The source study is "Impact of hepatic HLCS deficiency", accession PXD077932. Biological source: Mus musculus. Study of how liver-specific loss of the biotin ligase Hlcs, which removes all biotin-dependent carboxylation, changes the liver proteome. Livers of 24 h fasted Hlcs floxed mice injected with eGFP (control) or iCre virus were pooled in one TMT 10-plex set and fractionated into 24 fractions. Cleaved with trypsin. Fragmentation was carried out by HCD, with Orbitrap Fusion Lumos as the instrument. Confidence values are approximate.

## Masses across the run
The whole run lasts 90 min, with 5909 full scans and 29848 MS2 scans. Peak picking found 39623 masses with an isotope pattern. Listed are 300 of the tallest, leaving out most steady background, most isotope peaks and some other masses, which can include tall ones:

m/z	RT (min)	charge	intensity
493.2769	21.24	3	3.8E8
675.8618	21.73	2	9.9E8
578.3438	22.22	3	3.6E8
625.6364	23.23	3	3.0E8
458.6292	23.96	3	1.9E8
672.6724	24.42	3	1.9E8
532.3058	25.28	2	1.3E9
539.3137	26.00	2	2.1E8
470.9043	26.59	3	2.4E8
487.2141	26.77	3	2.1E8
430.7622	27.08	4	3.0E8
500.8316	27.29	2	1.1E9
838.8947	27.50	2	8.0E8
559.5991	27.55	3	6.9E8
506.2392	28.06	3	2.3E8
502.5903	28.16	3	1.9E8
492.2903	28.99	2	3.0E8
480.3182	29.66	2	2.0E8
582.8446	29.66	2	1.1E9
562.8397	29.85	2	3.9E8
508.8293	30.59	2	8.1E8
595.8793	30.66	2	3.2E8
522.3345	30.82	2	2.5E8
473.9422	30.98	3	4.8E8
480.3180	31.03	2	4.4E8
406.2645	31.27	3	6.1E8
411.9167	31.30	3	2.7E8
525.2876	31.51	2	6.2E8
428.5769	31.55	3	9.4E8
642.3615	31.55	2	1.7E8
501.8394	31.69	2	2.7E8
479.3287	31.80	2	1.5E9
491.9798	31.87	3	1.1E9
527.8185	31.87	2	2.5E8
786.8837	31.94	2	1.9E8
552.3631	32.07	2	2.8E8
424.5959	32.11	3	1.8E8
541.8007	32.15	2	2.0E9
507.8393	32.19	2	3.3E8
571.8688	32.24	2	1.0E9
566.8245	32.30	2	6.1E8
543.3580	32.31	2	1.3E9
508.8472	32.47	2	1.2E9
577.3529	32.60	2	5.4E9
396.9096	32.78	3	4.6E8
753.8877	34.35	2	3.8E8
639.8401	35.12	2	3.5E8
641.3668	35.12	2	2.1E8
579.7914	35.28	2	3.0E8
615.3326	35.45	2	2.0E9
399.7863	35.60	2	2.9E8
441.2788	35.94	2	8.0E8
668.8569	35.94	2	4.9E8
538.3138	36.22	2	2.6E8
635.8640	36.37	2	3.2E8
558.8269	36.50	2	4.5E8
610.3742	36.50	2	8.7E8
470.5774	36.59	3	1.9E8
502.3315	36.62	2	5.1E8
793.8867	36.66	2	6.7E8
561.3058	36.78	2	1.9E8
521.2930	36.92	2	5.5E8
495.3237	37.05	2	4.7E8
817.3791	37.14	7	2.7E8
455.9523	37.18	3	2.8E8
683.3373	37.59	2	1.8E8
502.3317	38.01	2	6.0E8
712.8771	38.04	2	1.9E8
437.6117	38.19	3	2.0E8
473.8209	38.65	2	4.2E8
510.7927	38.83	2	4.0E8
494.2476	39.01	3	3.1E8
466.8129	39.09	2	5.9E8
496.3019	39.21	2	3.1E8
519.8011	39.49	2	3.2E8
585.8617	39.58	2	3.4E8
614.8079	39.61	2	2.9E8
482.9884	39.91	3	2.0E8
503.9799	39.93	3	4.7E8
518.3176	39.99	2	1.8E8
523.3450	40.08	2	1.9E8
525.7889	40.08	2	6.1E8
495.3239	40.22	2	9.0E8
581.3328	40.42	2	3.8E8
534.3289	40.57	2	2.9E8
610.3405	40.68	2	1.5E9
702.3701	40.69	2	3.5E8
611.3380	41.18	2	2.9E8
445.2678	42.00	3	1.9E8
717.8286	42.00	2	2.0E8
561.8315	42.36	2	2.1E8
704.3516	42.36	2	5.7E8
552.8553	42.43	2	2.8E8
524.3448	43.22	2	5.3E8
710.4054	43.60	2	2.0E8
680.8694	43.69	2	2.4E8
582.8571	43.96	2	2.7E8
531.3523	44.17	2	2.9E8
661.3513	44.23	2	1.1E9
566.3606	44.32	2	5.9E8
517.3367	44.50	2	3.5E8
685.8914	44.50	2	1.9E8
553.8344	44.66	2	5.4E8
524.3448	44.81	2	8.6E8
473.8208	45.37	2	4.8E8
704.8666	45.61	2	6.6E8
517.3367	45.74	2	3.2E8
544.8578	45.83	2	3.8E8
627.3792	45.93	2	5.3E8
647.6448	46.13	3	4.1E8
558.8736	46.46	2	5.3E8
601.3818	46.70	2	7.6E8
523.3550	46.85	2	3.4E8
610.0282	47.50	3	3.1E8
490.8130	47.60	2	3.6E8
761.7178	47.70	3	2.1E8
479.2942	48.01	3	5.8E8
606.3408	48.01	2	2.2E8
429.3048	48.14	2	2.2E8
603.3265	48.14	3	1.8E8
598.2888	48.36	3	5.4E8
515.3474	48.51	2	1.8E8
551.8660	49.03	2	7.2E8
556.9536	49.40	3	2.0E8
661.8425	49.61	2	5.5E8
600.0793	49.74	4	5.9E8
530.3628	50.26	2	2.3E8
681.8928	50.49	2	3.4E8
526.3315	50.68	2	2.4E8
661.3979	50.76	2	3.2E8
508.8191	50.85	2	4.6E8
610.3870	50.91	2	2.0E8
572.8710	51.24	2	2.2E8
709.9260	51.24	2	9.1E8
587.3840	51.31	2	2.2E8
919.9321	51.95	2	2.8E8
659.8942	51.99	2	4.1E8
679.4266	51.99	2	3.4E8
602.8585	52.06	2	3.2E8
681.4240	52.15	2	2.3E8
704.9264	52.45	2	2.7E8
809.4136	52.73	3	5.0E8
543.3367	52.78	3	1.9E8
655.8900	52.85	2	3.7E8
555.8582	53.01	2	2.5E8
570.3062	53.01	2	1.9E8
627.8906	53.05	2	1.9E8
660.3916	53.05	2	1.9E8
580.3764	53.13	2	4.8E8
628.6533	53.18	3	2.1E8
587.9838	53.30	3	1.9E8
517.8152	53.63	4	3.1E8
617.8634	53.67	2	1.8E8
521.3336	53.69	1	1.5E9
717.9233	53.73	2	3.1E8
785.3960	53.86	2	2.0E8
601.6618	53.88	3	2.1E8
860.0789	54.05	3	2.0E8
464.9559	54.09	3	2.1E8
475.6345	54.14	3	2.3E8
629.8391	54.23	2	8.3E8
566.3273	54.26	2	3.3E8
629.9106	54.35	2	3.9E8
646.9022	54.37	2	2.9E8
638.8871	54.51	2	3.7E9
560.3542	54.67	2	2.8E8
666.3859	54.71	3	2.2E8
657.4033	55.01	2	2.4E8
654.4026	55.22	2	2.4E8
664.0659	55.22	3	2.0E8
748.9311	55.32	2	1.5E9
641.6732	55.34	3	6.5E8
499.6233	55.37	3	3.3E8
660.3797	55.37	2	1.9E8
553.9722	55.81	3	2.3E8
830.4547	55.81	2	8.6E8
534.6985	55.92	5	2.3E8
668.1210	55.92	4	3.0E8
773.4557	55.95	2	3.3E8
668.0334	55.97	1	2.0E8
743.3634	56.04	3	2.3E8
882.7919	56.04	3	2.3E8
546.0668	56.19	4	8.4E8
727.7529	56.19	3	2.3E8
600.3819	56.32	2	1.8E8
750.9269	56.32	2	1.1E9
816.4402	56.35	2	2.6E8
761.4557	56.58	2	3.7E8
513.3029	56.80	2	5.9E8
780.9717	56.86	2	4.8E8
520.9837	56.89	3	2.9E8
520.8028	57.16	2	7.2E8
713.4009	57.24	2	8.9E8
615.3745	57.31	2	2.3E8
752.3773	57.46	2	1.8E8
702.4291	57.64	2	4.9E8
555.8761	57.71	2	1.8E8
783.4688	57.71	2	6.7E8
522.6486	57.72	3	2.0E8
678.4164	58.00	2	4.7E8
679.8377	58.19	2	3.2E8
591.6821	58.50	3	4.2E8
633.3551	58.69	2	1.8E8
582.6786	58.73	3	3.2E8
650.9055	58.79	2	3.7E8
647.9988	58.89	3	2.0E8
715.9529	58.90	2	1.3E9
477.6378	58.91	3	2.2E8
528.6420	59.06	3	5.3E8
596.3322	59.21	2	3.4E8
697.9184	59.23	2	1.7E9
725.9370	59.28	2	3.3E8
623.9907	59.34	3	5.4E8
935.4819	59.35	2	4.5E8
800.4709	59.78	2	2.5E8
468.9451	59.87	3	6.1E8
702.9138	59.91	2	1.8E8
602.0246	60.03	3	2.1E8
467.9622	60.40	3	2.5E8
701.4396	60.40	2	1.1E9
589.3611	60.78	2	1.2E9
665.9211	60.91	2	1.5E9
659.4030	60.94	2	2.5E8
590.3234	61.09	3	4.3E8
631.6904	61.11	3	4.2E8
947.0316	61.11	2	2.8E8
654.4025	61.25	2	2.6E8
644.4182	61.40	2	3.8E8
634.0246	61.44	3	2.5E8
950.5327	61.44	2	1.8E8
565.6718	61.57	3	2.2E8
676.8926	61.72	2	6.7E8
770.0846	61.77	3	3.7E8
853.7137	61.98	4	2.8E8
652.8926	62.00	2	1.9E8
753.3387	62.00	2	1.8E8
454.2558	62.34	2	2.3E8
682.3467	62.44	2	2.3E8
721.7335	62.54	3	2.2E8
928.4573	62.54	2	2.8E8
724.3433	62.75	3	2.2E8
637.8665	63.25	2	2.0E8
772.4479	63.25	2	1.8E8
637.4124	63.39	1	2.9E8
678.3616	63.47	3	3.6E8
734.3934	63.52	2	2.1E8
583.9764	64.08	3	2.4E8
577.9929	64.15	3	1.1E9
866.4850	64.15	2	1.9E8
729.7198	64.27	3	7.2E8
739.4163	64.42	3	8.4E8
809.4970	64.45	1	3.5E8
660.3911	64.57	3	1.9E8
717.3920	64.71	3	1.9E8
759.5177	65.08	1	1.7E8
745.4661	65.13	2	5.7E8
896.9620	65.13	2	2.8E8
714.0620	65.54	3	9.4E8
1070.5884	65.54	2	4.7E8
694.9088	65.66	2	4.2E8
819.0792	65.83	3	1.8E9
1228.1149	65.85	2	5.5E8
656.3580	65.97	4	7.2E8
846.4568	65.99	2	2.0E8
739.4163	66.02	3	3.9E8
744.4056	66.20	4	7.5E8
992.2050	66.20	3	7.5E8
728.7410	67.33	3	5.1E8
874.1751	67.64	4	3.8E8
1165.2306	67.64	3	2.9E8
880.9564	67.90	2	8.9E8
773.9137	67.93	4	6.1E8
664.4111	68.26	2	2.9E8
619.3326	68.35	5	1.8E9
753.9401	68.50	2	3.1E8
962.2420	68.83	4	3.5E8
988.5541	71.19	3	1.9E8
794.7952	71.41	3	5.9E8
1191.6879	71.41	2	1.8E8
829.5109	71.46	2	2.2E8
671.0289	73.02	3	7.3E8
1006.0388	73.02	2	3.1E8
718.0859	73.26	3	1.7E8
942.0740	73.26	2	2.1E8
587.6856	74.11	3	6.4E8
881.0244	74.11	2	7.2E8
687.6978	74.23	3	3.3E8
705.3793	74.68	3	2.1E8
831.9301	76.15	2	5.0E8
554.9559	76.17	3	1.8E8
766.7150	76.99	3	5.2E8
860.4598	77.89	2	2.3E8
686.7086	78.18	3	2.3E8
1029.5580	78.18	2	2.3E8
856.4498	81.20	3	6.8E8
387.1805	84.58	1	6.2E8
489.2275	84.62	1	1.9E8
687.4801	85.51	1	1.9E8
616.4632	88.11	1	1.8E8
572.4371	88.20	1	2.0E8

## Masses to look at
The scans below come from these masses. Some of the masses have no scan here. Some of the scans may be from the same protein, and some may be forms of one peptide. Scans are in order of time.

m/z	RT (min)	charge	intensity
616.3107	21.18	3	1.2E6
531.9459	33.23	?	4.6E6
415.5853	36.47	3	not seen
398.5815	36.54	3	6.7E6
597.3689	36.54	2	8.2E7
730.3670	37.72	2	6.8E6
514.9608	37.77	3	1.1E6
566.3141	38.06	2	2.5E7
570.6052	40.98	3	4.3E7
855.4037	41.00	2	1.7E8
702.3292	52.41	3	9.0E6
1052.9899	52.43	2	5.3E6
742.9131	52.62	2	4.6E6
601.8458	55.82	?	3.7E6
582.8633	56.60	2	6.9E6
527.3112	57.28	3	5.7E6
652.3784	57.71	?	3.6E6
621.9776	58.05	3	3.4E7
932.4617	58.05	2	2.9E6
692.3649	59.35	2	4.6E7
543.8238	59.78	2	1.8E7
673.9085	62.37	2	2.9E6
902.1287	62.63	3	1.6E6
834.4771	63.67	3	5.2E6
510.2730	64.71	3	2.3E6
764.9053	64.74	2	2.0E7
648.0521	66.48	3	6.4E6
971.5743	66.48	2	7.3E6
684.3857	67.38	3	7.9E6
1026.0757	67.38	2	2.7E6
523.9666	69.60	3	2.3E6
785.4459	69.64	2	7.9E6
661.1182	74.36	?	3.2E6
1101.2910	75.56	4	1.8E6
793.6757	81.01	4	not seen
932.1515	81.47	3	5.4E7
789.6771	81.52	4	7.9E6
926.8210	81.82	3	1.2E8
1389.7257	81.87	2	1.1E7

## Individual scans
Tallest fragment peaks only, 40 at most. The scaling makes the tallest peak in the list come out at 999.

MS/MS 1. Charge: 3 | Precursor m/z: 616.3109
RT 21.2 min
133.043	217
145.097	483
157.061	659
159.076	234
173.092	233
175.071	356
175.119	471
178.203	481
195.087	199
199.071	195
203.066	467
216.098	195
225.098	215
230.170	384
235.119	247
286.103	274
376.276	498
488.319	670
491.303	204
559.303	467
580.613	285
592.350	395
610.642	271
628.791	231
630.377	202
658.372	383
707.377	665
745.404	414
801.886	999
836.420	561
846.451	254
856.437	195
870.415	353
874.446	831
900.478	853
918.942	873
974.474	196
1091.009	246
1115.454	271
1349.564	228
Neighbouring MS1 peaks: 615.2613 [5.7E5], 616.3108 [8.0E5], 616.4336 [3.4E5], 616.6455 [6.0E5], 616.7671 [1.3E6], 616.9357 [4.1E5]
Fragment matches:
230.17: tag ion
376.28: y_1
491.30: y_2
559.30: b_3
592.35: y_3
630.38: a_4
658.37: b_4
707.38: y_4
745.40: b_5
836.42: y_5
846.45: a_6
856.44: b_6-H2O
874.45: b_6
Candidates:
#1 (+229.16)-TNNVSEHEDTDK(+229.16) (confidence 99%)

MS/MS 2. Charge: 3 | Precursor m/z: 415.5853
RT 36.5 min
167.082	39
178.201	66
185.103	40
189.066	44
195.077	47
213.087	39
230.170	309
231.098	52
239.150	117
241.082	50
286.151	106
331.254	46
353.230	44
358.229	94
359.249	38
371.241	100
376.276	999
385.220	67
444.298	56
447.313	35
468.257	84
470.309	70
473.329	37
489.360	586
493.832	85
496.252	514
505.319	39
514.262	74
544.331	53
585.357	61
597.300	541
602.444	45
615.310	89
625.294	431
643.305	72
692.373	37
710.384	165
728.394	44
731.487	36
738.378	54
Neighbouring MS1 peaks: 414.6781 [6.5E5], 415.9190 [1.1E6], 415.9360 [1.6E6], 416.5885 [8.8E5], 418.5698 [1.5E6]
Fragment matches:
230.17: tag ion
231.10: a_2
241.08: b_2-H2O
286.15: internal RE
359.25: y_1-NH3
376.28: y_1
385.22: internal EVR
444.30: y_5++
489.36: y_2
493.83: y_6++
496.25: b_4-H2O
514.26: b_4
602.44: y_3
615.31: a_5
625.29: b_5-H2O
643.31: b_5
731.49: y_4
738.38: b_6-H2O
Candidates:
#1 EEVREILK(+229.16) (confidence 99%)

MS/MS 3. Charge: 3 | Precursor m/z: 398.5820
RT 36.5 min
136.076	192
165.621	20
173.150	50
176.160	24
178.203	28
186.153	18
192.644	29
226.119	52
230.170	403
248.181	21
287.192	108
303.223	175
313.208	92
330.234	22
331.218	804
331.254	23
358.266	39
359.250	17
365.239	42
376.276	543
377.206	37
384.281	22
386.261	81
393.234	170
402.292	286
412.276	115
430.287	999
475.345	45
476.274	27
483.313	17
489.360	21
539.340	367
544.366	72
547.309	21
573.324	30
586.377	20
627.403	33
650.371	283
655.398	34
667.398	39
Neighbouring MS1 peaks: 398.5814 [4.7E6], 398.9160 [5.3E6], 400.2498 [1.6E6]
Fragment matches:
230.17: tag ion
358.27: y_1-H2O
359.25: y_1-NH3
376.28: y_1
377.21: b_1
412.28: b_2-CH4SO
476.27: b_2
483.31: b_3-CH4SO
489.36: y_2
547.31: b_3
Candidates:
#1 (+229.16)-M(+15.99)VAASIK(+229.16) (confidence 85%)
#2 (+229.16)-IGM(+15.99)ASLK(+229.16) (confidence 5%)

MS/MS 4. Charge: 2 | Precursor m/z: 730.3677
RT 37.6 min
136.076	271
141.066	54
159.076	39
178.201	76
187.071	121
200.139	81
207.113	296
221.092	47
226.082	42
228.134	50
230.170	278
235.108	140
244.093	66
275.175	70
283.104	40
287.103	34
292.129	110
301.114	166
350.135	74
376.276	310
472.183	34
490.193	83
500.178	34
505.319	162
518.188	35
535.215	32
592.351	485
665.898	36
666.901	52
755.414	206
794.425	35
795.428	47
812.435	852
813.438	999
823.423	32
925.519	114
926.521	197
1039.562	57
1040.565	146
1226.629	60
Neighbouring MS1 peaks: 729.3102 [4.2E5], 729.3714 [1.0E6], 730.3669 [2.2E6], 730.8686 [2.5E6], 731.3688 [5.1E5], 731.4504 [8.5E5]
Fragment matches:
136.08: immonium Y
159.08: internal GE-CO
187.07: internal GE
200.14: internal NI-CO
207.11: a_2
221.09: internal YG
226.08: internal EN-H2O
228.13: internal NI
230.17: tag ion
235.11: b_2
244.09: internal EN
283.10: internal GEN-H2O
292.13: b_3
301.11: internal GEN
350.14: internal YGE
376.28: y_1
505.32: y_2
518.19: b_5-NH3
535.22: b_5
592.35: y_3
755.41: y_4
794.43: y_5-H2O
812.44: y_5
925.52: y_6
1039.56: y_7
Candidates:
#1 AYGENIGYSEK(+229.16) (confidence 99%)

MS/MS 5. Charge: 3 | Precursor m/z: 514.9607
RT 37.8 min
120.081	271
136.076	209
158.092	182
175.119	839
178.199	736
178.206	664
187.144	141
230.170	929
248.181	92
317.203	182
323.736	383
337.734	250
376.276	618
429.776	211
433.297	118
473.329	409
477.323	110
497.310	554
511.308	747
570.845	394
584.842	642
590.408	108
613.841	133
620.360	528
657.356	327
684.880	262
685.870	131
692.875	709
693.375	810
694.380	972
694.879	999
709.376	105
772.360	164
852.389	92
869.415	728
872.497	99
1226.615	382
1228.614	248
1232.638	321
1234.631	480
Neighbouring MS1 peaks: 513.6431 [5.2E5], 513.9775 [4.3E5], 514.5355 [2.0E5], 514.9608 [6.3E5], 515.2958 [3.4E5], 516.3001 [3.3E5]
Fragment matches:
120.08: immonium F
136.08: immonium Y
158.09: y_1-NH3
175.12: y_1
230.17: tag ion
317.20: b_1
337.73: b_2++
429.78: b_4++
511.31: b_5++
584.84: b_6++
613.84: y_8++
620.36: b_7++
684.88: b_8++
772.36: y_6
852.39: y_7-NH3
869.42: y_7
Candidates:
#1 (+229.16)-SK(+229.16)PSYFAER (confidence 99%)

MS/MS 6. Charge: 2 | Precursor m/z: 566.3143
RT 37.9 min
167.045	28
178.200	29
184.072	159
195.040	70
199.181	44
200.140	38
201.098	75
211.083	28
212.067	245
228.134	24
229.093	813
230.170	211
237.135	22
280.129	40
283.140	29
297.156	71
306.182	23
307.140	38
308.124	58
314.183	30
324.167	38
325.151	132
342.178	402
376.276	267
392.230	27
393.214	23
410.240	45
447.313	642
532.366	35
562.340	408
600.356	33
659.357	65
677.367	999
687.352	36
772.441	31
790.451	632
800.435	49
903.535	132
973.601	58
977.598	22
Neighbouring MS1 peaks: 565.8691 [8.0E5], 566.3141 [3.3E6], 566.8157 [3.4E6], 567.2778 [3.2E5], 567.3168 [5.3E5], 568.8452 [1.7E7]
Fragment matches:
200.14: internal NL-CO
201.10: a_2
211.08: b_2-H2O
212.07: b_2-NH3
228.13: internal NL
229.09: b_2
230.17: tag ion
314.18: a_3
324.17: b_3-H2O
325.15: b_3-NH3
342.18: b_3
376.28: y_1
447.31: y_2
562.34: y_3
659.36: y_4-H2O
677.37: y_4
772.44: y_5-H2O
790.45: y_5
903.54: y_6
Candidates:
#1 NNLIDDAK(+229.16) (confidence 99%)

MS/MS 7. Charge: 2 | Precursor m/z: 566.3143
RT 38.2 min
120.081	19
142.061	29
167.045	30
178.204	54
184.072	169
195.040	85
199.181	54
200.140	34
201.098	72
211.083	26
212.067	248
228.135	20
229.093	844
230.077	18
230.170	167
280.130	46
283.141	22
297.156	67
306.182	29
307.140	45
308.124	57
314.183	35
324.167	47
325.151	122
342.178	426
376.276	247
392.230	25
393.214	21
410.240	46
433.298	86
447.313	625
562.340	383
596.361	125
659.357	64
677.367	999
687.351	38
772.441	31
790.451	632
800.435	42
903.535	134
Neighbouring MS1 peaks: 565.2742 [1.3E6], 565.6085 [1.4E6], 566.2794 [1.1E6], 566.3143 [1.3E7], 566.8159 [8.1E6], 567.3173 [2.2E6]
Same precursor as scan 6 and at about the same time. Shared peaks include scan 6's b_2, b_3, y_1, y_2, y_3, y_4, y_5 and y_6.
Fragment matches:
200.14: internal NL-CO
201.10: a_2
211.08: b_2-H2O
212.07: b_2-NH3
228.14: internal NL
229.09: b_2
230.17: tag ion
314.18: a_3
324.17: b_3-H2O
325.15: b_3-NH3
342.18: b_3
376.28: y_1
447.31: y_2
562.34: y_3
659.36: y_4-H2O
677.37: y_4
772.44: y_5-H2O
790.45: y_5
903.54: y_6
Candidates:
#1 NNLIDDAK(+229.16) (confidence 99%)

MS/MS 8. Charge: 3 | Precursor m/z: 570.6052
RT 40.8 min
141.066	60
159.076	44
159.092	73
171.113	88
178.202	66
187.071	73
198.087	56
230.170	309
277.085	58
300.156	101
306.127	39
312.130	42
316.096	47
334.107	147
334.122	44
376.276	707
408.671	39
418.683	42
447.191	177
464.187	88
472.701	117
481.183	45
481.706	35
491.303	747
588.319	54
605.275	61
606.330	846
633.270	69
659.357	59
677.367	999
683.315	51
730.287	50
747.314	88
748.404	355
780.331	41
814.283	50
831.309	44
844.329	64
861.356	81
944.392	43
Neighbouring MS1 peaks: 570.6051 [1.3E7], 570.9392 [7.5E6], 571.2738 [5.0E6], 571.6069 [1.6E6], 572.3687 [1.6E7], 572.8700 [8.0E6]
Fragment matches:
159.08: internal GE-CO
159.09: immonium W
171.11: b_2
187.07: internal GE
230.17: tag ion
277.09: internal EM(+15.99)
300.16: b_3
306.13: internal M(+15.99)W-CO
316.10: internal GEM(+15.99)-H2O
334.11: internal GEM(+15.99)
334.12: internal M(+15.99)W
376.28: y_1
447.19: b_4
491.30: y_2
588.32: y_3-H2O
605.28: a_5
606.33: y_3
633.27: b_5
659.36: y_4-H2O
677.37: y_4
683.32: b_6-CH4SO
730.29: b_6-NH3
747.31: b_6
748.40: y_5
844.33: b_7-NH3
861.36: b_7
944.39: b_8-H2O
Candidates:
#1 LGEM(+15.99)WNNTAADDK(+229.16) (confidence 99%)

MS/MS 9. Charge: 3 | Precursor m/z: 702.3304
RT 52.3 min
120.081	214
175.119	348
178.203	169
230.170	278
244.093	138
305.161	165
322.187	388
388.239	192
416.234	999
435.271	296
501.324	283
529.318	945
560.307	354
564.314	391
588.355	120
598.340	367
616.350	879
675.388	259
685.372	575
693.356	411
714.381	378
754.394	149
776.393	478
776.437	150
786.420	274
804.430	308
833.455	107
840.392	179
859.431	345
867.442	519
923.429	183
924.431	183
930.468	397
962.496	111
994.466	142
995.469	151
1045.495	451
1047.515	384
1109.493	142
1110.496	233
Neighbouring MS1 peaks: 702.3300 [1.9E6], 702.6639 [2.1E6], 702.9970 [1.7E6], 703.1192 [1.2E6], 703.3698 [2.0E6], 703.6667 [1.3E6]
Fragment matches:
120.08: immonium F
175.12: y_1
230.17: tag ion
244.09: internal QD
305.16: y_2-NH3
322.19: y_2
388.24: a_2
416.23: b_2
435.27: y_3
501.32: a_3
529.32: b_3
564.31: y_4
588.36: a_4
598.34: b_4-H2O
616.35: b_4
685.37: b_5-H2O
693.36: y_5
776.39: y_6-CH4SO
776.44: a_6
786.42: b_6-H2O
804.43: b_6
840.39: y_6
923.43: y_7-CH4SO
924.43: y_7-CH4SO isotope
994.47: y_8-CH4SO
995.47: y_8-CH4SO isotope
1047.52: b_8
1109.49: y_9-CH4SO
Candidates:
#1 (+229.16)-GEISSTQDAM(+15.99)M(+15.99)EEIFR (confidence 99%)

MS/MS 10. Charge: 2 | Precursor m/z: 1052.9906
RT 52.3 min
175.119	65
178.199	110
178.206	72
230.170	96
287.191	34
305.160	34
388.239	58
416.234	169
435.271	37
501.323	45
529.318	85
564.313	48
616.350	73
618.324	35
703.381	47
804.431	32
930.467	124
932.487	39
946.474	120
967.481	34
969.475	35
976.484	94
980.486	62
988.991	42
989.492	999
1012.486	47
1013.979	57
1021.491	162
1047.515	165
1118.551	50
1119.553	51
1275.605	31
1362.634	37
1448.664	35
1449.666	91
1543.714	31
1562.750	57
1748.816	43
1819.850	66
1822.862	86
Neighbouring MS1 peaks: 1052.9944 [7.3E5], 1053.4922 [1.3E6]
The same neutral mass as scan 9, at another charge and at about the same time. Shared peaks include that scan's b_2, b_3, b_4, b_6, b_8, y_1, y_3 and y_4.
Fragment matches:
175.12: y_1
230.17: tag ion
287.19: b_1
305.16: y_2-NH3
388.24: a_2
416.23: b_2
435.27: y_3
501.32: a_3
529.32: b_3
564.31: y_4
616.35: b_4
703.38: b_5
804.43: b_6
932.49: b_7
1047.52: b_8
1118.55: b_9
1119.55: b_9 isotope
Candidates:
#1 (+229.16)-GEISSTQDAM(+15.99)M(+15.99)EEIFR (confidence 99%)

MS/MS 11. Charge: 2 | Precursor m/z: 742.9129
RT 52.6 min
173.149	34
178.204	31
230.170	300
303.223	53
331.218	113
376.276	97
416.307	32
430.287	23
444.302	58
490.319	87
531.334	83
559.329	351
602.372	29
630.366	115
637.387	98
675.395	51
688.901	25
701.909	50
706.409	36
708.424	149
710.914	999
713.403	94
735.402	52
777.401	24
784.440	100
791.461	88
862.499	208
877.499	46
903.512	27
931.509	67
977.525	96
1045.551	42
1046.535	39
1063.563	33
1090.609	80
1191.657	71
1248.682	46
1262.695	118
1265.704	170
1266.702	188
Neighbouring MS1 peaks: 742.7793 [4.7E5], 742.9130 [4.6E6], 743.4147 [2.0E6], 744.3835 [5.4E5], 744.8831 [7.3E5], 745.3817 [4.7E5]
Fragment matches:
230.17: tag ion
303.22: a_1
331.22: b_1
376.28: y_1
416.31: a_2
444.30: b_2
490.32: y_2
531.33: a_3
559.33: b_3
602.37: a_4
630.37: b_4
637.39: y_3
708.42: y_4
710.91: precursor-CH4SO++
713.40: b_5-CH4SO
777.40: b_5
784.44: b_6-CH4SO
791.46: y_5-CH4SO
862.50: y_6-CH4SO
931.51: b_7-CH4SO
977.53: y_7-CH4SO
1045.55: b_8-CH4SO
1090.61: y_8-CH4SO
Candidates:
#1 (+229.16)-TLDAM(+15.99)AFNK(+229.16) (confidence 99%)

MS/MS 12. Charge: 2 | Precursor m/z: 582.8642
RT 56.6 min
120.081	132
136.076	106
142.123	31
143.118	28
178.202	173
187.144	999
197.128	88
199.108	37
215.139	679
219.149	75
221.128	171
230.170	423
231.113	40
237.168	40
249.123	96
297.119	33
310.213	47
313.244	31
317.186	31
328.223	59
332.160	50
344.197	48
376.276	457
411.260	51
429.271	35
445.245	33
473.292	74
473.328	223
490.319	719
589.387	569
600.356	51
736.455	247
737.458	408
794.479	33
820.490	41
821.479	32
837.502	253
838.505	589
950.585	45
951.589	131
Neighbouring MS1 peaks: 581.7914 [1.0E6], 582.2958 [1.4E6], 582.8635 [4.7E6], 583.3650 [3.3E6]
Fragment matches:
120.08: immonium F
187.14: a_2
197.13: b_2-H2O
215.14: b_2
221.13: internal TF-CO
230.17: tag ion
231.11: internal TF-H2O
249.12: internal TF
310.21: b_3-H2O
328.22: b_3
376.28: y_1
411.26: b_4-H2O
429.27: b_4
473.29: y_2-NH3
490.32: y_2
589.39: y_3
736.46: y_4
837.50: y_5
950.59: y_6
Candidates:
#1 TLITFVNK(+229.16) (confidence 99%)

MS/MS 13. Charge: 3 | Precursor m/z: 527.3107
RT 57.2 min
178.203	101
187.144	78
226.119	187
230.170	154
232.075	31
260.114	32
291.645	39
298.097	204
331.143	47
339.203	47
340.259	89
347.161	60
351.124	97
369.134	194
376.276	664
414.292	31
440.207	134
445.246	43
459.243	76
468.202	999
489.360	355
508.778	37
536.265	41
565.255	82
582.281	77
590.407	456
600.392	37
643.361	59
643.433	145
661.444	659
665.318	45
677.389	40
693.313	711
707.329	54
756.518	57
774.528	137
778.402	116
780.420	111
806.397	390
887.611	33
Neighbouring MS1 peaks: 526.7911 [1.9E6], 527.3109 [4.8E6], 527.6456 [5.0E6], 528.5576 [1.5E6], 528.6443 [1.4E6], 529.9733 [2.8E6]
Fragment matches:
226.12: internal PQ
230.17: tag ion
232.08: internal C(+57.02)A
298.10: b_2
331.14: internal C(+57.02)AV
339.20: internal PQL
347.16: b_6++
351.12: b_3-H2O
369.13: b_3
376.28: y_1
440.21: a_4
468.20: b_4
489.36: y_2
565.26: b_5
590.41: y_3
643.43: y_4-H2O
661.44: y_4
665.32: a_6
693.31: b_6
756.52: y_5-H2O
774.53: y_5
778.40: a_7
806.40: b_7
887.61: y_6
Candidates:
#1 HC(+57.02)AVPQLIATLK(+229.16) (confidence 99%)

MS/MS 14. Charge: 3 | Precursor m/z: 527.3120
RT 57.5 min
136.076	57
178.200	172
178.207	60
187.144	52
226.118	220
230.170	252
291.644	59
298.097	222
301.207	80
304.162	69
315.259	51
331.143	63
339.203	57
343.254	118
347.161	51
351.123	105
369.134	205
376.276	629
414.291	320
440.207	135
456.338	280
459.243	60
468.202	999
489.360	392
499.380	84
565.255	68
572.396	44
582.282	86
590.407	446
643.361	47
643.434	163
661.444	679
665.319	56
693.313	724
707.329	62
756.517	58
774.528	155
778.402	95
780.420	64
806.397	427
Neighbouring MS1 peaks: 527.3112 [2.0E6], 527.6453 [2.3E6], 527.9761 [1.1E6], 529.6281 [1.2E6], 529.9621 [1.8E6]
Same precursor as scan 13 and at about the same time. The peaks in common include that scan's b_6, b_6++, b_7, y_1, y_2, y_3, y_4 and y_5.
Fragment matches:
226.12: internal PQ
230.17: tag ion
298.10: b_2
331.14: internal C(+57.02)AV
339.20: internal PQL
347.16: b_6++
351.12: b_3-H2O
369.13: b_3
376.28: y_1
440.21: a_4
468.20: b_4
489.36: y_2
565.26: b_5
572.40: y_3-H2O
590.41: y_3
643.43: y_4-H2O
661.44: y_4
665.32: a_6
693.31: b_6
756.52: y_5-H2O
774.53: y_5
778.40: a_7
806.40: b_7
Candidates:
#1 HC(+57.02)AVPQLIATLK(+229.16) (confidence 99%)

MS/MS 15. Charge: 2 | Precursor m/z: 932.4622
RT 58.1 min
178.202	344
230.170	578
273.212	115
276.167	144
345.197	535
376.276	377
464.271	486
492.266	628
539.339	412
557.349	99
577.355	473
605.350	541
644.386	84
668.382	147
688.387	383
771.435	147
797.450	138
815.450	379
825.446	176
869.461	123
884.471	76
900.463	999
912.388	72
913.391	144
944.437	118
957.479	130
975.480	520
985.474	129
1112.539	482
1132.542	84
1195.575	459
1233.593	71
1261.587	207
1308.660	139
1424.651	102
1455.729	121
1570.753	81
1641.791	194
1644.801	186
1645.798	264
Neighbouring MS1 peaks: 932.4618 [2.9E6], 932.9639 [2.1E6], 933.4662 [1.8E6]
Fragment matches:
230.17: tag ion
345.20: b_1
376.28: y_1
464.27: a_2
492.27: b_2
539.34: y_2
577.36: a_3
605.35: b_3
668.38: y_3
688.39: b_4-CH4SO
815.45: y_4
825.45: b_5-CH4SO
900.46: precursor-CH4SO++
975.48: y_5
985.47: b_6-CH4SO
1112.54: y_6
1132.54: b_7-CH4SO
1195.58: y_7-CH4SO
1261.59: b_8-CH4SO
1308.66: y_8-CH4SO
1424.65: b_9-CH4SO
1455.73: y_9-CH4SO
Candidates:
#1 (+229.16)-DFIM(+15.99)HC(+57.02)FEYK(+229.16) (confidence 99%)

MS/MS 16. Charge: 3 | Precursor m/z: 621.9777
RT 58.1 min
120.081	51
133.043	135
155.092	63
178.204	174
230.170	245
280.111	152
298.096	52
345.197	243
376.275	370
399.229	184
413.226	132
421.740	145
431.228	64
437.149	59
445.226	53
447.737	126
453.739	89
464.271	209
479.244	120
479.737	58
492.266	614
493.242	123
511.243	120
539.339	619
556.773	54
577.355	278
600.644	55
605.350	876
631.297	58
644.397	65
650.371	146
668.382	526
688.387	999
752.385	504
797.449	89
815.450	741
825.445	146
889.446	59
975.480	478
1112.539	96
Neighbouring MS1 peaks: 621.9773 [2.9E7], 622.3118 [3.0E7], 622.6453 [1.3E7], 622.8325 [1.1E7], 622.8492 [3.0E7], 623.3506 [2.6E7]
The same neutral mass as scan 15, at another charge and at about the same time. The peaks in common include scan 15's b_2, b_3, y_1, y_2, y_3, y_4, y_5 and y_6.
Fragment matches:
120.08: immonium F
133.04: immonium C(cam)
230.17: tag ion
298.10: internal HC(+57.02)
345.20: b_1
376.28: y_1
437.15: internal C(+57.02)FE
445.23: b_5++
464.27: a_2
492.27: b_2
539.34: y_2
556.77: y_6++
577.36: a_3
600.64: precursor-CH4SO+++
605.35: b_3
650.37: y_3-H2O
668.38: y_3
688.39: b_4-CH4SO
752.39: b_4
815.45: y_4
825.45: b_5-CH4SO
889.45: b_5
975.48: y_5
1112.54: y_6
Candidates:
#1 (+229.16)-DFIM(+15.99)HC(+57.02)FEYK(+229.16) (confidence 99%)

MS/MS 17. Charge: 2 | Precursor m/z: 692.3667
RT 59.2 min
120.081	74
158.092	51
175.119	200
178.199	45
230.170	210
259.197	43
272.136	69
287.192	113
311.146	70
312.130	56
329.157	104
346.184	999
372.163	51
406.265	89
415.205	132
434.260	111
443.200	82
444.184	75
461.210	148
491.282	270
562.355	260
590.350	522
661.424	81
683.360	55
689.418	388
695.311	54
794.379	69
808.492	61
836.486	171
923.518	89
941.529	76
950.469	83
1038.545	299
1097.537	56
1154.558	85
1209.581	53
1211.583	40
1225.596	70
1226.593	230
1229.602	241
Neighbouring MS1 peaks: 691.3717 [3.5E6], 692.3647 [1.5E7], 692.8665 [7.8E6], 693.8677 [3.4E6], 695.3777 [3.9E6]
Fragment matches:
120.08: immonium F
158.09: y_1-NH3
175.12: y_1
230.17: tag ion
259.20: a_1
272.14: y_2-NH3
287.19: b_1
329.16: y_3-NH3
346.18: y_3
406.27: a_2
434.26: b_2
443.20: y_4-H2O
444.18: y_4-NH3
461.21: y_4
491.28: b_3
562.36: a_4
590.35: b_4
661.42: a_5
683.36: precursor-H2O++
689.42: b_5
695.31: y_6
794.38: y_7
808.49: a_6
836.49: b_6
923.52: b_7
950.47: y_9
1038.55: b_8
1097.54: y_10
Candidates:
#1 (+229.16)-GFGVVFSN(+0.98)GNR (confidence 99%)

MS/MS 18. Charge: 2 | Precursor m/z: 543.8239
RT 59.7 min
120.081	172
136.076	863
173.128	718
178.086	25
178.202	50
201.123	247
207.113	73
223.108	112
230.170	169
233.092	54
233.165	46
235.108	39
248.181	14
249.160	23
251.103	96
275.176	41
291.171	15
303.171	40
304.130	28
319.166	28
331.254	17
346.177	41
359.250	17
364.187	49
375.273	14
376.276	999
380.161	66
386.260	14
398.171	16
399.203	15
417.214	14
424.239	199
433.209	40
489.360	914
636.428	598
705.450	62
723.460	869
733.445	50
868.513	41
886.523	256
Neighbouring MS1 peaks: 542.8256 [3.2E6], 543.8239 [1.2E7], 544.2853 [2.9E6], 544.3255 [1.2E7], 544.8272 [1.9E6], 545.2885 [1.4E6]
Fragment matches:
120.08: immonium F
136.08: immonium Y
173.13: a_2
201.12: b_2
207.11: internal SF-CO
223.11: internal YS-CO
230.17: tag ion
233.09: internal YS-H2O
235.11: internal SF
251.10: internal YS
346.18: b_3-H2O
359.25: y_1-NH3
364.19: b_3
376.28: y_1
380.16: internal YSF-H2O
398.17: internal YSF
433.21: b_4-H2O
489.36: y_2
636.43: y_3
705.45: y_4-H2O
723.46: y_4
868.51: y_5-H2O
886.52: y_5
Candidates:
#1 SLYSFIK(+229.16) (confidence 99%)

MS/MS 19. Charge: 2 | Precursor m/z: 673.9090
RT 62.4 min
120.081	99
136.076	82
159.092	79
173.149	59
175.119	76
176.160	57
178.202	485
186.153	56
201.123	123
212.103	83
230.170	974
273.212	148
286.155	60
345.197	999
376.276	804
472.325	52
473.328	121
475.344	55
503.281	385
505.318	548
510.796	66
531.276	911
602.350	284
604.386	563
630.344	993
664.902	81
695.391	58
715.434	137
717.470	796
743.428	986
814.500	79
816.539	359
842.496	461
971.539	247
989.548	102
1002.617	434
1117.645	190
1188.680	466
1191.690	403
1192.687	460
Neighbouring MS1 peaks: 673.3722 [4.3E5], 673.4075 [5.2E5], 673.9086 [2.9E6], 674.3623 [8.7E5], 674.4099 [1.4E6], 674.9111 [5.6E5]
Fragment matches:
159.09: immonium W
230.17: tag ion
286.16: internal WV
345.20: b_1
376.28: y_1
503.28: a_2
505.32: y_2
531.28: b_2
602.35: a_3
604.39: y_3
630.34: b_3
664.90: precursor-H2O++
715.43: a_4
717.47: y_4
743.43: b_4
814.50: a_5
816.54: y_5
842.50: b_5
971.54: b_6
1002.62: y_6
Candidates:
#1 (+229.16)-N(+0.98)WVLVEK(+229.16) (confidence 99%)

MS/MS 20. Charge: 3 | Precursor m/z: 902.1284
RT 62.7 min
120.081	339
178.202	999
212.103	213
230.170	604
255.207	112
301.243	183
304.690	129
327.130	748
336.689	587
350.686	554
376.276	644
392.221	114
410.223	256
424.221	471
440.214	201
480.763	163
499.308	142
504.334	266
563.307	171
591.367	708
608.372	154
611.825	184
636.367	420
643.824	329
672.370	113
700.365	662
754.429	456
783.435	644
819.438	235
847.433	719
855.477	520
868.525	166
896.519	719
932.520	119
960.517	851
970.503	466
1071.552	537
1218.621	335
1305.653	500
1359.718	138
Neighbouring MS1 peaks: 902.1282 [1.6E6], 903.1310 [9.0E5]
Fragment matches:
120.08: immonium F
212.10: internal PN
230.17: tag ion
301.24: a_1
327.13: internal PND
350.69: b_4++
376.28: y_1
424.22: b_5++
440.21: internal LPND
480.76: b_6++
499.31: b_3-CH4SO
504.33: y_2
563.31: b_3
591.37: y_3
636.37: b_4-CH4SO
643.82: b_9++
672.37: a_4
700.37: b_4
754.43: y_4
783.44: b_5-CH4SO
819.44: a_5
847.43: b_5
855.48: y_5
896.52: b_6-CH4SO
932.52: a_6
960.52: b_6
970.50: y_6
1071.55: y_7
1218.62: y_8
1305.65: y_9
Candidates:
#1 (+229.16)-VM(+15.99)SHFLPNDLSFTDTYSQK(+229.16) (confidence 99%)

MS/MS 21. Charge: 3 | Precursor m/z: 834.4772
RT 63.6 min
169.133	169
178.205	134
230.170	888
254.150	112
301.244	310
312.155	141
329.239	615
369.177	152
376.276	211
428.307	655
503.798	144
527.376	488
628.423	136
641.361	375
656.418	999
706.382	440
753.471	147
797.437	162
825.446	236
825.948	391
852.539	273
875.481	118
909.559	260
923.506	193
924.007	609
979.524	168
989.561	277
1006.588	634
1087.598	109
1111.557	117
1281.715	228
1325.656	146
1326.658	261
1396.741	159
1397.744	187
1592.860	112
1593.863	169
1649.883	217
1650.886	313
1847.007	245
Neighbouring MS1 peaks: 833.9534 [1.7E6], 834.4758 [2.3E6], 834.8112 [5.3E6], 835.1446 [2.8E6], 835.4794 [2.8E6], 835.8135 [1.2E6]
Fragment matches:
230.17: tag ion
254.15: internal PVG
301.24: a_1
312.16: internal PVD
329.24: b_1
369.18: internal GPVD
376.28: y_1
428.31: b_2
503.80: y_6++
527.38: b_3
628.42: a_4
641.36: y_8++
656.42: b_4
753.47: b_5
825.45: y_12++
825.95: y_12++ isotope
852.54: b_6
909.56: b_7
923.51: y_14++
979.52: y_15-NH3++
989.56: y_6-NH3
1006.59: y_6
1281.72: y_8
1396.74: y_9
1397.74: y_9 isotope
1649.88: y_12
1650.89: y_12 isotope
Candidates:
#1 (+229.16)-VVVEPVGPVDFQPETFRK(+229.16) (confidence 99%)

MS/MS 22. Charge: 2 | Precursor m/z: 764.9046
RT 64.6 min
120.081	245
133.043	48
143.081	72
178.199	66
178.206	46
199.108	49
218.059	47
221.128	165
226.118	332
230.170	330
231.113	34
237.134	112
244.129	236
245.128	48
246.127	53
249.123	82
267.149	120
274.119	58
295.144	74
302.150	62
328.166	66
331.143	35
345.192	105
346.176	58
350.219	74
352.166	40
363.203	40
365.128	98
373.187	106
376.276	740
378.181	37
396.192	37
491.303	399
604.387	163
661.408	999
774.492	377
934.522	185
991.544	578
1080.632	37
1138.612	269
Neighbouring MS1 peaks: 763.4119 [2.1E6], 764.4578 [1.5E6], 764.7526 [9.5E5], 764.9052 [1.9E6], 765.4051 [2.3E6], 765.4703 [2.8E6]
Fragment matches:
120.08: immonium F
133.04: immonium C(cam)
143.08: b_2
218.06: internal GC(+57.02)
221.13: internal TF-CO
226.12: b_3-H2O
230.17: tag ion
231.11: internal TF-H2O
244.13: b_3
246.13: internal C(+57.02)I-CO
249.12: internal TF
267.15: internal FF-CO
274.12: internal C(+57.02)I
295.14: internal FF
331.14: internal GC(+57.02)I
352.17: internal FFG
365.13: internal FGC(+57.02)
373.19: b_4-H2O
376.28: y_1
378.18: internal TFF-H2O
396.19: internal TFF
491.30: y_2
604.39: y_3
661.41: y_4
774.49: y_5
934.52: y_6
991.54: y_7
1138.61: y_8
Candidates:
#1 AATFFGC(+57.02)IGIDK(+229.16) (confidence 99%)

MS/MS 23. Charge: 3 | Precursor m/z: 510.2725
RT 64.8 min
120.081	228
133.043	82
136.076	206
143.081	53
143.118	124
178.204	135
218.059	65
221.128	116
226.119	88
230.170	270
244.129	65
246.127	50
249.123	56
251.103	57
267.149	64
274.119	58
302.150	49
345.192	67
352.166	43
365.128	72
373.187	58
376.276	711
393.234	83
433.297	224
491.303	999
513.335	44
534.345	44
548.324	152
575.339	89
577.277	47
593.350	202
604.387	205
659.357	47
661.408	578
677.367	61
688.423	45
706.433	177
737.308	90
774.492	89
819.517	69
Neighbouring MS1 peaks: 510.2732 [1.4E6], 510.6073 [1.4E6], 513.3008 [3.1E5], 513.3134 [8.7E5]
The same neutral mass as scan 22, at another charge and at about the same time. Shared peaks include scan 22's b_2, b_3, y_1, y_2, y_3, y_4 and y_5.
Fragment matches:
120.08: immonium F
133.04: immonium C(cam)
143.08: b_2
218.06: internal GC(+57.02)
221.13: internal TF-CO
226.12: b_3-H2O
230.17: tag ion
244.13: b_3
249.12: internal TF
352.17: internal FFG
365.13: internal FGC(+57.02)
373.19: b_4-H2O
376.28: y_1
491.30: y_2
577.28: b_6-H2O
604.39: y_3
661.41: y_4
737.31: b_7-H2O
774.49: y_5
Candidates:
#1 AATFFGC(+57.02)IGIDK(+229.16) (confidence 99%)

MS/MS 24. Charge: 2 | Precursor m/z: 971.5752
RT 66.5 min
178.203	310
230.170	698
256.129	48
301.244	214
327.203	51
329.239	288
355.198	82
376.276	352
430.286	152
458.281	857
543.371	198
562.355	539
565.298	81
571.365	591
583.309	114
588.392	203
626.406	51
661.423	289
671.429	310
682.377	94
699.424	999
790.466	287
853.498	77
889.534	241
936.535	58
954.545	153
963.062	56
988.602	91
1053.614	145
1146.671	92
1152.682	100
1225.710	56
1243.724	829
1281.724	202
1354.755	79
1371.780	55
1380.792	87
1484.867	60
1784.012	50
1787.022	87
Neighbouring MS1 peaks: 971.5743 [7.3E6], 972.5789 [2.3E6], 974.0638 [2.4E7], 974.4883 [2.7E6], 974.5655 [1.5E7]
Fragment matches:
230.17: tag ion
256.13: internal PGT
301.24: a_1
329.24: b_1
355.20: internal PGTV
376.28: y_1
430.29: a_2
458.28: b_2
543.37: a_3
562.36: y_2
571.37: b_3
583.31: internal PGTVVE
661.42: y_3
671.43: a_4
699.42: b_4
790.47: y_4
853.50: b_6
889.53: y_5
936.54: b_7-H2O
954.55: b_7
963.06: precursor-NH3++
988.60: y_6
1053.61: b_8
1146.67: y_8
1152.68: b_9
1225.71: y_9-H2O
1243.72: y_9
1281.72: b_10
1354.76: y_10-NH3
1371.78: y_10
1380.79: b_11
1484.87: y_11
Candidates:
#1 (+229.16)-VELQPGTVVEVWK(+229.16) (confidence 99%)

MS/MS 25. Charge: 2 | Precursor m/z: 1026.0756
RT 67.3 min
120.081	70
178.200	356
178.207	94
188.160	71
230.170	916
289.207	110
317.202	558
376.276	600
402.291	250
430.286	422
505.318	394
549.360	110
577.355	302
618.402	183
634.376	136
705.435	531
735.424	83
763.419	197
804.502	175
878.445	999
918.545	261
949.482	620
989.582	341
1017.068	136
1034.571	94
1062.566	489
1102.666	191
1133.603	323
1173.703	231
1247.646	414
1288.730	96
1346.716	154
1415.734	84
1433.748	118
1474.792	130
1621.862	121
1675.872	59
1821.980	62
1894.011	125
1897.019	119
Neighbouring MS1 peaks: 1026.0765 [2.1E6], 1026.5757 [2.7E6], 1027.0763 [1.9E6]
Fragment matches:
120.08: immonium F
230.17: tag ion
289.21: a_1
317.20: b_1
376.28: y_1
402.29: a_2
430.29: b_2
505.32: y_2
549.36: a_3
577.36: b_3
618.40: y_3
634.38: b_4
705.44: y_4
735.42: a_5
763.42: b_5
804.50: y_5
878.45: b_6
918.55: y_6
949.48: b_7
989.58: y_7
1017.07: precursor-H2O++
1034.57: a_8
1062.57: b_8
1102.67: y_8
1133.60: b_9
1173.70: y_9
1247.65: b_10
1288.73: y_10
1346.72: b_11
1415.73: b_12-H2O
1433.75: b_12
1474.79: y_12
1621.86: y_13
1675.87: b_14
Candidates:
#1 (+229.16)-SIFGEDALANVSIEK(+229.16) (confidence 99%)

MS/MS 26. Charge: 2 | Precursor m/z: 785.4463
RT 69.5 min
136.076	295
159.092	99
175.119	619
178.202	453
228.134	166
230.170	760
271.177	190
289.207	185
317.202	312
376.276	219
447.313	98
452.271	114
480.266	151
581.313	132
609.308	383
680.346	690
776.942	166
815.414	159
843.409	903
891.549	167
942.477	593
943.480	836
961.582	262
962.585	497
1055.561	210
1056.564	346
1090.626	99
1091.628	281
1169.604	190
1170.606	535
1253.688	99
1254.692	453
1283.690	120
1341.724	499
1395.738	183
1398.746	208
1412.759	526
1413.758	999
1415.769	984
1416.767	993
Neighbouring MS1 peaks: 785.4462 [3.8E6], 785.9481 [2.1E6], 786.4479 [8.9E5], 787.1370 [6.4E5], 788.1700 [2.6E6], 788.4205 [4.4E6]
Fragment matches:
136.08: immonium Y
175.12: y_1
230.17: tag ion
271.18: y_2-NH3
289.21: a_1
317.20: b_1
452.27: a_2
480.27: b_2
581.31: a_3
609.31: b_3
680.35: b_4
815.41: a_5
843.41: b_5
942.48: b_6
961.58: y_8
1055.56: b_7
1090.63: y_9
1169.60: b_8
1253.69: y_10
Candidates:
#1 (+229.16)-SYEAYVLNIIR (confidence 99%)

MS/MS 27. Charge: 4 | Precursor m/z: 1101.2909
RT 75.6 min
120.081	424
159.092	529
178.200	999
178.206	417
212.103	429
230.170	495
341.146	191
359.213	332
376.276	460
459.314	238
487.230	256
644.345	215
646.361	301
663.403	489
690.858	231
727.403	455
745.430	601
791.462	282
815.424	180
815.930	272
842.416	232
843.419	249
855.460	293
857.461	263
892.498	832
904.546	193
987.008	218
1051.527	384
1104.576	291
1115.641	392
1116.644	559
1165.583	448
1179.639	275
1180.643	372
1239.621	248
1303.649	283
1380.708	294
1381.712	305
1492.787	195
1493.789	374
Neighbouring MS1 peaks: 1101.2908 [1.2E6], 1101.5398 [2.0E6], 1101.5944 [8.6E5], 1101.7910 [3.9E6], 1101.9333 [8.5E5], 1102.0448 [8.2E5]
Fragment matches:
120.08: immonium F
159.09: immonium W
230.17: tag ion
341.15: internal PDQ
359.21: b_1
376.28: y_1
459.31: y_2-CH4SO
646.36: b_4
663.40: y_4-CH4SO
690.86: y_10++
727.40: y_4
745.43: b_5
791.46: y_5-CH4SO
815.42: b_12++
815.93: b_12++ isotope
855.46: y_5
892.50: b_6
904.55: y_6-CH4SO
1104.58: b_8
1115.64: y_8-CH4SO
1116.64: y_8-CH4SO isotope
1179.64: y_8
1180.64: y_8 isotope
1380.71: y_10
1381.71: y_10 isotope
1492.79: b_11
1493.79: b_11 isotope
Candidates:
#1 (+229.16)-EISSVFPDQFIHLGGDEVEFQC(+57.02)WASNPNIQGFM(+15.99)K(+229.16) via the M+1 peak (confidence 90%)

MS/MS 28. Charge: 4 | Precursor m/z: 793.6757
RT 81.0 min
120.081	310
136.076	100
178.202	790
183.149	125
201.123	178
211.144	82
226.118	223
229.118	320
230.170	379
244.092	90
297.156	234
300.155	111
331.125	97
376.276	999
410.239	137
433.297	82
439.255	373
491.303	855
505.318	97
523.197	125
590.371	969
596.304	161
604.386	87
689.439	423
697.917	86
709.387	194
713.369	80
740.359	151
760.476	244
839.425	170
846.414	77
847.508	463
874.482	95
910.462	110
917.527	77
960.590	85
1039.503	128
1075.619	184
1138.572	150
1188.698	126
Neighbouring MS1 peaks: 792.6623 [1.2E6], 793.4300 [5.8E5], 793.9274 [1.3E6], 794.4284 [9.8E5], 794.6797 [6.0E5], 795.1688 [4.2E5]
Fragment matches:
120.08: immonium F
183.15: internal PL-CO
201.12: a_2
211.14: internal PL
226.12: internal PQ
229.12: b_2
230.17: tag ion
244.09: internal EN
297.16: internal APQ
300.16: b_3
331.13: internal SEN
376.28: y_1
410.24: internal PQAL
439.26: internal PLLD
491.30: y_2
590.37: y_3
596.30: b_6
689.44: y_4
709.39: b_7
760.48: y_5
847.51: y_6
960.59: y_7
1039.50: b_10
1075.62: y_8
1138.57: b_11
1188.70: y_9
Candidates:
#1 VEAPQALSENVLFGM(+15.99)GNPLLDISAVVDK(+229.16) (confidence 95%)

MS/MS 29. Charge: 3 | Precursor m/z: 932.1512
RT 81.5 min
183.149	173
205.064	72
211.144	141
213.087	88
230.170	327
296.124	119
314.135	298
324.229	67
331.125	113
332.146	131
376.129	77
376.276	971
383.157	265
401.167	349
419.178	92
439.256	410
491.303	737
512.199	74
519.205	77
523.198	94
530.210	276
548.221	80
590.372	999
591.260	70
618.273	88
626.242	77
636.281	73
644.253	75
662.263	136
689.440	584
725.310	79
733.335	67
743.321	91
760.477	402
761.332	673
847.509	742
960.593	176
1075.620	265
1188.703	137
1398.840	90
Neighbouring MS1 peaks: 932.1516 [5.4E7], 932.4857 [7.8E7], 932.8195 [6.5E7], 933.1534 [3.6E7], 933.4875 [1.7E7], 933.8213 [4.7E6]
Fragment matches:
183.15: internal PL-CO
205.06: internal GM(+15.99)
211.14: internal PL
213.09: b_2-H2O
230.17: tag ion
314.14: b_3-H2O
324.23: internal PLL
331.13: internal SEN
332.15: b_3
376.13: internal GM(+15.99)GN
376.28: y_1
401.17: b_4-H2O
419.18: b_4
439.26: internal PLLD
491.30: y_2
530.21: b_5-H2O
548.22: b_5
590.37: y_3
644.25: b_6-H2O
662.26: b_6
689.44: y_4
733.34: a_7
743.32: b_7-H2O
760.48: y_5
761.33: b_7
847.51: y_6
960.59: y_7
1075.62: y_8
1188.70: y_9
1398.84: y_11
Candidates:
#1 (+42.01)-TSTSENVLFGM(+15.99)GNPLLDISAVVDK(+229.16) (confidence 99%)

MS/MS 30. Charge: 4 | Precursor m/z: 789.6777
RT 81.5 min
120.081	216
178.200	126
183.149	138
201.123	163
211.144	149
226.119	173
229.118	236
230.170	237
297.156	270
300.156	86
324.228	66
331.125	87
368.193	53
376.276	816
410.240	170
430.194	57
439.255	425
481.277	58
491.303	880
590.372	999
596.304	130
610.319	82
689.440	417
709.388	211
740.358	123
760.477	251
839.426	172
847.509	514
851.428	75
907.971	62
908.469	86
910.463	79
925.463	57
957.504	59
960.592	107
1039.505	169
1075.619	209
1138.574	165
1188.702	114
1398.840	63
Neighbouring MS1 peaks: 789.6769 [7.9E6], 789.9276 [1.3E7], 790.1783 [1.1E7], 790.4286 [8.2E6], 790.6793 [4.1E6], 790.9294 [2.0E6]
Compared with scan 28, the neutral mass is about 15.99 Da lighter. The peaks in common include scan 28's y_2, y_3, y_4, y_5, y_6, y_7, y_8 and y_9.
Fragment matches:
120.08: immonium F
183.15: internal PL-CO
201.12: a_2
211.14: internal PL
226.12: internal PQ
229.12: b_2
230.17: tag ion
297.16: internal APQ
300.16: b_3
324.23: internal PLL
331.13: internal SEN
368.19: internal APQA
376.28: y_1
410.24: internal PQAL
430.19: internal SENV
439.26: internal PLLD
491.30: y_2
590.37: y_3
596.30: b_6
689.44: y_4
709.39: b_7
760.48: y_5
847.51: y_6
925.46: b_9
960.59: y_7
1039.51: b_10
1075.62: y_8
1138.57: b_11
1188.70: y_9
1398.84: y_11
Candidates:
#1 VEAPQALSENVLFGMGNPLLDISAVVDK(+229.16) (confidence 99%)

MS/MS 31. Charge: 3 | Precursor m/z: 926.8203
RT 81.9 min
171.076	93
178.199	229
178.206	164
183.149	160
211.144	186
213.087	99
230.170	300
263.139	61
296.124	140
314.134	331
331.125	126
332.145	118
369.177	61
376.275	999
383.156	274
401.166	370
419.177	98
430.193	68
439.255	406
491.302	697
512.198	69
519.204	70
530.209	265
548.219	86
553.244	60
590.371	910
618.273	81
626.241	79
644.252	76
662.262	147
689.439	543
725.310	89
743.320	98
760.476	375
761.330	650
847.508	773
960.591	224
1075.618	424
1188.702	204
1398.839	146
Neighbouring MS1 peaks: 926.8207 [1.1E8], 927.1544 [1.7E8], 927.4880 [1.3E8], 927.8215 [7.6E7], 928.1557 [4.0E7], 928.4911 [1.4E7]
Compared with scan 29, this peptide measures about 15.99 Da lighter. Recurring here: scan 29's y_3, y_4, y_5, y_6, y_7, y_8, y_9 and y_11.
Fragment matches:
183.15: internal PL-CO
211.14: internal PL
213.09: b_2-H2O
230.17: tag ion
314.13: b_3-H2O
331.13: internal SEN
332.15: b_3
376.28: y_1
401.17: b_4-H2O
419.18: b_4
430.19: internal SENV
439.26: internal PLLD
491.30: y_2
530.21: b_5-H2O
548.22: b_5
590.37: y_3
644.25: b_6-H2O
662.26: b_6
689.44: y_4
743.32: b_7-H2O
760.48: y_5
761.33: b_7
847.51: y_6
960.59: y_7
1075.62: y_8
1188.70: y_9
1398.84: y_11
Candidates:
#1 (+42.01)-TSTSENVLFGMGNPLLDISAVVDK(+229.16) (confidence 99%)

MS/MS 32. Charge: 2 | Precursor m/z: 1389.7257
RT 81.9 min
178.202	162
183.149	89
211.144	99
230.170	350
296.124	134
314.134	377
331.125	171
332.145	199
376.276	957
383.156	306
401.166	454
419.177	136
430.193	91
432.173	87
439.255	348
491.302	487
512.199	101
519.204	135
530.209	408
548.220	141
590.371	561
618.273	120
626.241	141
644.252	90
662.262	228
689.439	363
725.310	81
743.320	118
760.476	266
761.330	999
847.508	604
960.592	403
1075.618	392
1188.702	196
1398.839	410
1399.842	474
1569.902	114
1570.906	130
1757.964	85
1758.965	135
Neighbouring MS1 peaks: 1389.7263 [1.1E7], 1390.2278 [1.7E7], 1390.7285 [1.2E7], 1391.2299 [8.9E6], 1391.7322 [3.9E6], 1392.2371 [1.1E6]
The same neutral mass as scan 31, at another charge and at about the same time. Shared peaks include scan 31's y_3, y_4, y_5, y_6, y_7, y_8, y_9 and y_11.
Fragment matches:
183.15: internal PL-CO
211.14: internal PL
230.17: tag ion
314.13: b_3-H2O
331.13: internal SEN
332.15: b_3
376.28: y_1
401.17: b_4-H2O
419.18: b_4
430.19: internal SENV
432.17: internal TSEN
439.26: internal PLLD
491.30: y_2
530.21: b_5-H2O
548.22: b_5
590.37: y_3
644.25: b_6-H2O
662.26: b_6
689.44: y_4
743.32: b_7-H2O
760.48: y_5
761.33: b_7
847.51: y_6
960.59: y_7
1075.62: y_8
1188.70: y_9
1398.84: y_11
1399.84: y_11 isotope
1569.90: y_13
1570.91: y_13 isotope
1757.96: y_15
1758.97: y_15 isotope
Candidates:
#1 (+42.01)-TSTSENVLFGMGNPLLDISAVVDK(+229.16) (confidence 99%)

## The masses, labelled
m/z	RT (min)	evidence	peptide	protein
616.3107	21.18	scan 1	(+229.16)-TNNVSEHEDTDK(+229.16)	Copb1
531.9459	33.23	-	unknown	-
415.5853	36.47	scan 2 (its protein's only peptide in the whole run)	EEVREILK(+229.16)	Idi1 (rests on one peptide)
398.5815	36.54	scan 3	(+229.16)-M(+15.99)VAASIK(+229.16)	Blmh
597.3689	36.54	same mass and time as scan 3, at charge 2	(+229.16)-M(+15.99)VAASIK(+229.16)	Blmh
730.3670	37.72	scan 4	AYGENIGYSEK(+229.16)	Atp1b1
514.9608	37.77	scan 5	(+229.16)-SK(+229.16)PSYFAER	Anxa4
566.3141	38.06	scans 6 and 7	NNLIDDAK(+229.16)	Nudt7
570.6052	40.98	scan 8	LGEM(+15.99)WNNTAADDK(+229.16)	Hmgb1
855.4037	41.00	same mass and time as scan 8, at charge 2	LGEM(+15.99)WNNTAADDK(+229.16)	Hmgb1
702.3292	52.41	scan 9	(+229.16)-GEISSTQDAM(+15.99)M(+15.99)EEIFR	Blmh
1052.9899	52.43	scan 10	(+229.16)-GEISSTQDAM(+15.99)M(+15.99)EEIFR	Blmh
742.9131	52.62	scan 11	(+229.16)-TLDAM(+15.99)AFNK(+229.16)	Hexb
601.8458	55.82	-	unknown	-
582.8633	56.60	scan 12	TLITFVNK(+229.16)	Parva
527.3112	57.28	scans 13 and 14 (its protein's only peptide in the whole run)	HC(+57.02)AVPQLIATLK(+229.16)	Pf4 (rests on one peptide)
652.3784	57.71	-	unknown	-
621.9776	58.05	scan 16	(+229.16)-DFIM(+15.99)HC(+57.02)FEYK(+229.16)	Nudt7
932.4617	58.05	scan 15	(+229.16)-DFIM(+15.99)HC(+57.02)FEYK(+229.16)	Nudt7
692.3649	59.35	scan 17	(+229.16)-GFGVVFSN(+0.98)GNR	Cyp2c29
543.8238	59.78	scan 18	SLYSFIK(+229.16)	Anxa4
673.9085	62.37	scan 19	(+229.16)-N(+0.98)WVLVEK(+229.16)	Adk
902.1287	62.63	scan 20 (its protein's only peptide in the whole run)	(+229.16)-VM(+15.99)SHFLPNDLSFTDTYSQK(+229.16)	Dcaf11 (rests on one peptide)
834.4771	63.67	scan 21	(+229.16)-VVVEPVGPVDFQPETFRK(+229.16)	Mrpl37
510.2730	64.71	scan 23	AATFFGC(+57.02)IGIDK(+229.16)	Adk
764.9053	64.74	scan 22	AATFFGC(+57.02)IGIDK(+229.16)	Adk
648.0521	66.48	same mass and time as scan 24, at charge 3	(+229.16)-VELQPGTVVEVWK(+229.16)	Hexb
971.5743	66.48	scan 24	(+229.16)-VELQPGTVVEVWK(+229.16)	Hexb
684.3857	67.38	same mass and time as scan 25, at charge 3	(+229.16)-SIFGEDALANVSIEK(+229.16)	Copb1
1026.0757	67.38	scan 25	(+229.16)-SIFGEDALANVSIEK(+229.16)	Copb1
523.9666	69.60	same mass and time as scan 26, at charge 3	(+229.16)-SYEAYVLNIIR	Atp1b1
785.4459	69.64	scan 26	(+229.16)-SYEAYVLNIIR	Atp1b1
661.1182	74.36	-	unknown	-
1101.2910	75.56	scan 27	(+229.16)-EISSVFPDQFIHLGGDEVEFQC(+57.02)WASNPNIQGFM(+15.99)K(+229.16) via the M+1 peak	Hexb
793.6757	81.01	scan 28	VEAPQALSENVLFGM(+15.99)GNPLLDISAVVDK(+229.16)	Adk
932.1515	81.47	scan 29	(+42.01)-TSTSENVLFGM(+15.99)GNPLLDISAVVDK(+229.16)	a variant or close relative of Adk
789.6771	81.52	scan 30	VEAPQALSENVLFGMGNPLLDISAVVDK(+229.16)	Adk
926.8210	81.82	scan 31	(+42.01)-TSTSENVLFGMGNPLLDISAVVDK(+229.16)	a variant or close relative of Adk
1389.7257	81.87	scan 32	(+42.01)-TSTSENVLFGMGNPLLDISAVVDK(+229.16)	a variant or close relative of Adk

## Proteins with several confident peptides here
- Scans 1 and 25: 2 peptides of Coatomer subunit beta (Copb1, Q9JIF7). These scans cover residues 367-378 and 899-913 of its 953 residues.
- Scans 3, 9 and 10: 2 peptides of Bleomycin hydrolase (Blmh, Q8R016). These scans cover residues 203-218 and 311-317 of its 455 residues.
- Scans 4 and 26: 2 peptides of Sodium/potassium-transporting ATPase subunit beta-1 (Atp1b1, P14094). These scans cover residues 97-107 and 279-289 of its 304 residues.
- Scans 5 and 18: 2 peptides of Annexin A4 (Anxa4, P97429). These scans cover residues 245-253 and 294-300 of its 319 residues.
- Scans 6, 7, 15 and 16: 2 peptides of Peroxisomal coenzyme A diphosphatase NUDT7 (Nudt7, Q99P30). These scans cover residues 13-20 and 169-178 of its 236 residues.
- Scans 11, 24 and 27: 3 peptides of Beta-hexosaminidase subunit beta (Hexb, P20060). These scans cover residues 201-209, 318-351 and 392-404 of its 536 residues.
- Scans 19, 22, 23, 28, 29, 30, 31 and 32: 4 peptides of Adenosine kinase (Adk, P55264) or of its close relatives.